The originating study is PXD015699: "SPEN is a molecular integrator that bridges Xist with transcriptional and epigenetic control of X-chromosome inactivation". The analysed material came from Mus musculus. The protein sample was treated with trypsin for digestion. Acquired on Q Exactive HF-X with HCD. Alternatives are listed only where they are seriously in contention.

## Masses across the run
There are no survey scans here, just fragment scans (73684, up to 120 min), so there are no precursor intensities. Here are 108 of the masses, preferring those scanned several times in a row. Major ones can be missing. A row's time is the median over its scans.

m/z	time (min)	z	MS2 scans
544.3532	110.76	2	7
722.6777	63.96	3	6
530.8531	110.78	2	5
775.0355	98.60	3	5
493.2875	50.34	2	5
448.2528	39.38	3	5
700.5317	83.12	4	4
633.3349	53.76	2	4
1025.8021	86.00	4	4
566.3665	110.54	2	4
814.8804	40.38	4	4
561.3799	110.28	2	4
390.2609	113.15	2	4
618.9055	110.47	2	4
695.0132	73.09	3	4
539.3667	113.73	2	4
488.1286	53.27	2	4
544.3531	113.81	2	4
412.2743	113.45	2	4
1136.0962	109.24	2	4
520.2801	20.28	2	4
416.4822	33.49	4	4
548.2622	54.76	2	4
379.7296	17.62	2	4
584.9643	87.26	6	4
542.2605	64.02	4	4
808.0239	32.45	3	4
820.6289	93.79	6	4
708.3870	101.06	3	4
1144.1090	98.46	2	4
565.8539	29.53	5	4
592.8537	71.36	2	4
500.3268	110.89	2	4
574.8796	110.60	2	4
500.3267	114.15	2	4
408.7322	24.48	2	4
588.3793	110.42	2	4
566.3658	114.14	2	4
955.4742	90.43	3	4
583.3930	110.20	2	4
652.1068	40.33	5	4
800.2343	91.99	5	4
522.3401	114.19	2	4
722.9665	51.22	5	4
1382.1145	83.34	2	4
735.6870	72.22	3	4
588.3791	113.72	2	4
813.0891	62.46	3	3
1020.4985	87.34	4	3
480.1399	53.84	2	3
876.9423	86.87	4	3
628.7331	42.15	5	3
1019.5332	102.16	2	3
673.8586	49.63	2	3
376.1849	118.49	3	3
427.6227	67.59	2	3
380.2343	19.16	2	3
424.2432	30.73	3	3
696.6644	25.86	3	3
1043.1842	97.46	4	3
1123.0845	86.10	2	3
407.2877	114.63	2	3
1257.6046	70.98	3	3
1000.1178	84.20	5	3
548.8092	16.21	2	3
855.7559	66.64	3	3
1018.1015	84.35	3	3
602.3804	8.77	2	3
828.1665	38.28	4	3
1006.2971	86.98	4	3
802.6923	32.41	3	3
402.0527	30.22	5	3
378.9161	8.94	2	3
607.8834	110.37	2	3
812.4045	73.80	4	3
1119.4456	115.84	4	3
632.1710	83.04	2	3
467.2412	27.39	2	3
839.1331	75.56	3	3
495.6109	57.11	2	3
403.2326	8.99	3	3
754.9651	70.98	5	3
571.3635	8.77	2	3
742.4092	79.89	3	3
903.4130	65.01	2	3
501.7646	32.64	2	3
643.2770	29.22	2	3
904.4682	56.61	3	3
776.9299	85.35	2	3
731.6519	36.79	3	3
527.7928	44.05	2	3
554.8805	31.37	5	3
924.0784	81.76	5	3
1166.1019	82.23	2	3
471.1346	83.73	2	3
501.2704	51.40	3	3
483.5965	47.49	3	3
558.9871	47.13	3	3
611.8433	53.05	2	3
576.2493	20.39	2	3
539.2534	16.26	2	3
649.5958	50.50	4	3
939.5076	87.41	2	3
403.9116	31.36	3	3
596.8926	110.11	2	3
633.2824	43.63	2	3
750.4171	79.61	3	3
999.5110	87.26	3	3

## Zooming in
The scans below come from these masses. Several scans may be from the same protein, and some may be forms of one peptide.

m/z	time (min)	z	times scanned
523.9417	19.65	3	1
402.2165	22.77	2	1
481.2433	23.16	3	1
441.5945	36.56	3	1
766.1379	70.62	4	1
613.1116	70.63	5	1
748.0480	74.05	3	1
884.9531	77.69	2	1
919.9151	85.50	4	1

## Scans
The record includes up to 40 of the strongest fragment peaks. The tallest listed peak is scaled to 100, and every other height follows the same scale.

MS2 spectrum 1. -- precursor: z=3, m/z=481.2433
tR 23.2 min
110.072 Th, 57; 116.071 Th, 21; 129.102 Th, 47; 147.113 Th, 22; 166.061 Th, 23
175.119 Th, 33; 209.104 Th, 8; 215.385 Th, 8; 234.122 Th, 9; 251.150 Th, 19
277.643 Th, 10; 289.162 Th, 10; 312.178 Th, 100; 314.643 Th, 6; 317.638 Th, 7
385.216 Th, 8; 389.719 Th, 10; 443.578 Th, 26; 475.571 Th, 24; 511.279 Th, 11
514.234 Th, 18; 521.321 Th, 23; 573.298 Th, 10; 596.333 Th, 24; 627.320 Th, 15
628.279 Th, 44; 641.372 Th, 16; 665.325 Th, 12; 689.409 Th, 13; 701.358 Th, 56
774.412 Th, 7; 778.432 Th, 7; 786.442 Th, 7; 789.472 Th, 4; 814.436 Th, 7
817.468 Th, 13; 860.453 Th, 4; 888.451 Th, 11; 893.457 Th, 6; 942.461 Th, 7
Interpreted peaks: y1 +R 175.12, y2 +H 312.18, y4 +SD 514.23, y5 +N 628.28, y5^2 314.64, y10^2 627.32, b5 573.30, b6 +Q 701.36, b7 +I 814.44, a7 786.44, p-17^3 475.57, internal-LRD 385.22, H immonium 110.07
Proposed sequence: STLRDQINSDHR - 99%

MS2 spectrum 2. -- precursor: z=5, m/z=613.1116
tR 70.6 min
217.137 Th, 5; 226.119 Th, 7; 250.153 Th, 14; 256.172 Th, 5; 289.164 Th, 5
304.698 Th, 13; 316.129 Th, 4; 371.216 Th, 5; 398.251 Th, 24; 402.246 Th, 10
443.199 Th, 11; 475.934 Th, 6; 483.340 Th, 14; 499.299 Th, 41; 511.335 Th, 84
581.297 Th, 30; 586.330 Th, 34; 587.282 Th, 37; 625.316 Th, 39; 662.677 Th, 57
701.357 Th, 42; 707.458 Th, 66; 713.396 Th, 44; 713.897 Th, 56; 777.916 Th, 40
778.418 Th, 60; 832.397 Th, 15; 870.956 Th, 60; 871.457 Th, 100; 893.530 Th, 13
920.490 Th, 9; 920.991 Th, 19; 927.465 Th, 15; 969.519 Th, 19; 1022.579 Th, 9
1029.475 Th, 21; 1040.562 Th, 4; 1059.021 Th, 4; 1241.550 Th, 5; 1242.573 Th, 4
Interpreted peaks: y2 +NR 289.16, y3 +L 402.25, y4 +P 499.30, y4^2 250.15, y5 +S 586.33, y6 +D 701.36, y7 +M 832.40, b4 443.20, b16^3 587.28, b18^3 +LL 662.68, b19^2 +M 1059.02, y8-18 927.47
Proposed sequence: NGRDPGEVRPDITHQSLLMLMDSPLNR - 90%

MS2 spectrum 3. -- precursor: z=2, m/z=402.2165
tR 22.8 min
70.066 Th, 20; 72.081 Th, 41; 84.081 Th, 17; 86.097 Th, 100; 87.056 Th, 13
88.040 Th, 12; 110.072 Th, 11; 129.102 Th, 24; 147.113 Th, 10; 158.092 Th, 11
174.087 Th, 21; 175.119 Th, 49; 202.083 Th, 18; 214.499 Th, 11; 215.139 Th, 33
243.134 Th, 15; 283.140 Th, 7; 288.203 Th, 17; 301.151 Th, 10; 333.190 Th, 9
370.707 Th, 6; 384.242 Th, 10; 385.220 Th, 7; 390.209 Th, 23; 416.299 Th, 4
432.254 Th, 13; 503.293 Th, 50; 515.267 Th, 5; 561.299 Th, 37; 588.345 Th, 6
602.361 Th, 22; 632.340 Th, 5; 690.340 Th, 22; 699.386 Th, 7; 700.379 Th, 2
Interpreted peaks: y1 +R 175.12, y3 +SA 333.19, y4 +V 432.25, y5 +E 561.30, y6 +E 690.34, b2 +IE 243.13, y1-17 158.09, a2 215.14, V immonium 72.08, L/I immonium 86.10
Proposed sequence: IEEVSAR - 98%

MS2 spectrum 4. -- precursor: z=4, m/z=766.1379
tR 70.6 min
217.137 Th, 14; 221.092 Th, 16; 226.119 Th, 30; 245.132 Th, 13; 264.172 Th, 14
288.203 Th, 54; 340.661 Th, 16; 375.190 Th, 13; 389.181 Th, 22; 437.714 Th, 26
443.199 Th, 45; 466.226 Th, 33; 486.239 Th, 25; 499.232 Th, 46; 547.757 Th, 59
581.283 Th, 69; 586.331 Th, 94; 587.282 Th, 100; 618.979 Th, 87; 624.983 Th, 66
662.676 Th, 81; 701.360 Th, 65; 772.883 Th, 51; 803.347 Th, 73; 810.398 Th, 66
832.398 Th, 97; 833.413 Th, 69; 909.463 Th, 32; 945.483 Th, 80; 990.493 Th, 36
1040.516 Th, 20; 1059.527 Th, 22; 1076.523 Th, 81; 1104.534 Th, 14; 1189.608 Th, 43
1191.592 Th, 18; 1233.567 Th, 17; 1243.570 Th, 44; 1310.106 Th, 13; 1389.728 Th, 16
The same neutral mass as scan 2, at another charge and at about the same time. Recurring here: that scan's b4, b16^3, b18^3, y5, y6 and y7.
Interpreted peaks: y5 586.33, y6 +D 701.36, y7 +M 832.40, y8 +L 945.48, y9 +M 1076.52, y10 +L 1189.61, y12 +SL 1389.73, b4 443.20, b14^2 772.88, b16^3 +QS 587.28, b17^3 +L 624.98, b18^3 +L 662.68, internal-LM-28 217.14, internal-LM 245.13
Proposed sequence: NGRDPGEVRPDITHQSLLMLMDSPLNR - 90%

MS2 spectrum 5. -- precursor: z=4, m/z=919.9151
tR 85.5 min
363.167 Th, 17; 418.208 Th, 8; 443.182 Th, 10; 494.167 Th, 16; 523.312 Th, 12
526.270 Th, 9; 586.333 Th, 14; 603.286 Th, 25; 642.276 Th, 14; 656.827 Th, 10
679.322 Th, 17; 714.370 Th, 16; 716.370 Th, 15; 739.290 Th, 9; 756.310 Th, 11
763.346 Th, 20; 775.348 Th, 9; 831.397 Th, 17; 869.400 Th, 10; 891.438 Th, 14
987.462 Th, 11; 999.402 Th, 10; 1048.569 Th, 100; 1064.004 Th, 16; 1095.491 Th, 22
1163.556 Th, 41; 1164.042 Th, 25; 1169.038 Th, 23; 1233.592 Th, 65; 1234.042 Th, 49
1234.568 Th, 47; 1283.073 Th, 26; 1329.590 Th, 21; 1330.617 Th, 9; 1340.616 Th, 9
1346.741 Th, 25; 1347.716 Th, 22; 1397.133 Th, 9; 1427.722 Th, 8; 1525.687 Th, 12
Interpreted peaks: y4 526.27, y7 +LHD 891.44, y16^2 987.46, y18^2 +TD 1095.49, y19^2 +F 1169.04, y21^2 +VE 1283.07, b9 999.40, b12 +LVE 1340.62, y22-18^2 1330.62, b7-18 739.29
Proposed sequence: ENPSEEAQNLVEFTDEEGYGRYLDLHDCYLK - 60%

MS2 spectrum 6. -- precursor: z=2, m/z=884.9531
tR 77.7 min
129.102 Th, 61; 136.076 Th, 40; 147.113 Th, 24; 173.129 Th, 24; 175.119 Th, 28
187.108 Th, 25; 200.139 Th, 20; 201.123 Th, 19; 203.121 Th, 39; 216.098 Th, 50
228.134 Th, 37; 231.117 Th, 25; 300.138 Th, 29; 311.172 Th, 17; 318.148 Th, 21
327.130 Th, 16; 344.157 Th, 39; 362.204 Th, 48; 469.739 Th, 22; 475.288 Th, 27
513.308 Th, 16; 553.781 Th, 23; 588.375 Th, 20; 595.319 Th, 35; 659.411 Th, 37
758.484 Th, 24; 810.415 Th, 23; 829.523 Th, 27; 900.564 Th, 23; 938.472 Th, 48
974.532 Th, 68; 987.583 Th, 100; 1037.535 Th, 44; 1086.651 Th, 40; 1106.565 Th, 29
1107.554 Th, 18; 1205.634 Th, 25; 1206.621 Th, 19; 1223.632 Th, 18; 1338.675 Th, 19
Interpreted peaks: y1 +K 147.11, y10 974.53, y13 +SNY 1338.68, b2 +MV 231.12, b3 +S 318.15, y1-18 129.10, y2-18 200.14, y2-17 201.12, b3-18 300.14, a2 203.12, Y immonium 136.08
Proposed sequence: MVSISNYPLSAALTCAK - 90%
Probably mixed in: ALSSHVSQQVSVSQQVSAAVALLSQK (3+), giving y3 362.20, y4 475.29, y5 588.38, b6 595.32, y6 659.41, b8 810.42, b9 938.47, y10 987.58, b10 1037.54, y11 1086.65, b12 1223.63

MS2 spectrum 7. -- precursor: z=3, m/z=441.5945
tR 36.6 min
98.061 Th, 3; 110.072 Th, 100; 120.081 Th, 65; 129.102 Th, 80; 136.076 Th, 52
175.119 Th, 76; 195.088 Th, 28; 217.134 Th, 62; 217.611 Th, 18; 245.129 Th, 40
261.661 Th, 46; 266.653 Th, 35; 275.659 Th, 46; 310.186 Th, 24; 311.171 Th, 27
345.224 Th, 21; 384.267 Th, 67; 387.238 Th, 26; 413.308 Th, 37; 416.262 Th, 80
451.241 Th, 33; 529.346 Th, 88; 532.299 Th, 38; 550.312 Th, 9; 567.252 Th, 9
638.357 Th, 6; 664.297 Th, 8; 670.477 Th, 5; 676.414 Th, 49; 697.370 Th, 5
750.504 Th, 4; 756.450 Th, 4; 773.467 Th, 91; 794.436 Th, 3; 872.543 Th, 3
Interpreted peaks: y1 +R 175.12, y3 +VA 345.22, y4 +A 416.26, y5 +L 529.35, y6 +F 676.41, y7 +P 773.47, y7^2 387.24, y8 +V 872.54, b2 +HG 195.09, b4 +QK 451.24, b5 +V 550.31, b5^2 275.66, b7 +PF 794.44, b4-17^2 217.61, b5-18 532.30, b5-18^2 266.65, internal-PF-28 217.13, internal-PF 245.13, H immonium 110.07, F immonium 120.08
Proposed sequence: HGQKVPFLAVAR - 99%

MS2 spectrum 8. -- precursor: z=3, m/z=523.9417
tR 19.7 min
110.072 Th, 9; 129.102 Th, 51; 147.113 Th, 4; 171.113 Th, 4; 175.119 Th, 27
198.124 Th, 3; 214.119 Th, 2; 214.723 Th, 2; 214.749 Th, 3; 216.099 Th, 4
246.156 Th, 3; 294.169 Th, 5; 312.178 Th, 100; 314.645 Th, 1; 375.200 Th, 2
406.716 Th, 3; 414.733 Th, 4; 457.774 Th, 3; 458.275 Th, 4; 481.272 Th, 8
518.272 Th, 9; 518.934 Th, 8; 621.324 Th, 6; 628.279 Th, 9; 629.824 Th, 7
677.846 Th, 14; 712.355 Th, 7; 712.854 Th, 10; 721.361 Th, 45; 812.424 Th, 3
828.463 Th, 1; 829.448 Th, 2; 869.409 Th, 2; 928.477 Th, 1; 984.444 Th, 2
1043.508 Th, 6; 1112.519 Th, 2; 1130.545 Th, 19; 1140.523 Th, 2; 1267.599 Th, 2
Compared with scan 1, this peptide measures about 128.10 Da heavier. The peaks in common include that scan's y1, y2, y5 and y5^2. Shifted by that mass: that scan's b6 to 829.45 (b7 here).
Interpreted peaks: y1 +R 175.12, y2 +H 312.18, y5 +NSD 628.28, y5^2 314.65, y8 +DQI 984.44, y11^2 +TLR 677.85, y12^2 +S 721.36, b7 829.45, b11^2 629.82, y2-18 294.17, y12-18^2 712.36, y12-17^2 712.85, b2-18 198.12, b7-17 812.42, b7-17^2 406.72, internal-STLR 458.28, H immonium 110.07
Proposed sequence: KSTLRDQINSDHR - 99%

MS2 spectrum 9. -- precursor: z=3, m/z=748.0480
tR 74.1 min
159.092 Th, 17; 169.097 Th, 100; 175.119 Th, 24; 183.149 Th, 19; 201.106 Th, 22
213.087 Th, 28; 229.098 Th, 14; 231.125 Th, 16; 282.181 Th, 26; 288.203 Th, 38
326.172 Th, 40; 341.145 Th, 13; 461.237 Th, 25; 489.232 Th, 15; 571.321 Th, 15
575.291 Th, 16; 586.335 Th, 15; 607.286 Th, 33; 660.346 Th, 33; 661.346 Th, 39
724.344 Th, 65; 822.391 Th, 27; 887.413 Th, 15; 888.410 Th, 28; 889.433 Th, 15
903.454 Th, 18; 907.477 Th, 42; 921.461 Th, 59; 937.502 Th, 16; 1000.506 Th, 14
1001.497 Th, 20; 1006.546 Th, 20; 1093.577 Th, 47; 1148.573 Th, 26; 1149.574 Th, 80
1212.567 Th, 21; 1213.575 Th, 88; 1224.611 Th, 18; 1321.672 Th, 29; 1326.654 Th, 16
Interpreted peaks: y7 907.48, y8 +V 1006.55, y9 +S 1093.58, y10 +M 1224.61, y11 +P 1321.67, y11^2 661.35, b7 822.39, b8 +V 921.46, b8^2 461.24, b10 +PM 1149.57, b10^2 575.29, b8-18 903.45, b9-18 1000.51, b9-17 1001.50, b13-17^2 724.34, internal-PNE 341.15
Proposed sequence: KHPNEICVPMSVEFEELLK - 90%

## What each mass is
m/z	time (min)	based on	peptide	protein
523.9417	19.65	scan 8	KSTLRDQINSDHR	Sf3a3
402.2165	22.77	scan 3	IEEVSAR	Lig1
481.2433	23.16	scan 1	STLRDQINSDHR	Sf3a3
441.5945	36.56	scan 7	HGQKVPFLAVAR	Lig1
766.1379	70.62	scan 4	NGRDPGEVRPDITHQSLLMLMDSPLNR	Emg1
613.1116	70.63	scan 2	NGRDPGEVRPDITHQSLLMLMDSPLNR	Emg1
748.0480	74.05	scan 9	KHPNEICVPMSVEFEELLK	Sf3a3
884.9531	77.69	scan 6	MVSISNYPLSAALTCAK	Emg1
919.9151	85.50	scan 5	ENPSEEAQNLVEFTDEEGYGRYLDLHDCYLK (uncertain)	Sf3a3, if the peptide is right

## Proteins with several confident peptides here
- Scans 1, 8 and 9: 3 peptides of Splicing factor 3A subunit 3 (Sf3a3, Q9D554). These scans cover residues 30-42 and 97-115 of its 501 residues. Scan 5 may belong here too.
- Scans 2, 4 and 6: 2 peptides of Ribosomal RNA small subunit methyltransferase NEP1 (Emg1, O35130). These scans cover residues 76-102 and 216-232 of its 244 residues.
- Scans 3 and 7: 2 peptides of DNA ligase 1 (Lig1, P37913). These scans cover residues 281-292 and 297-303 of its 916 residues.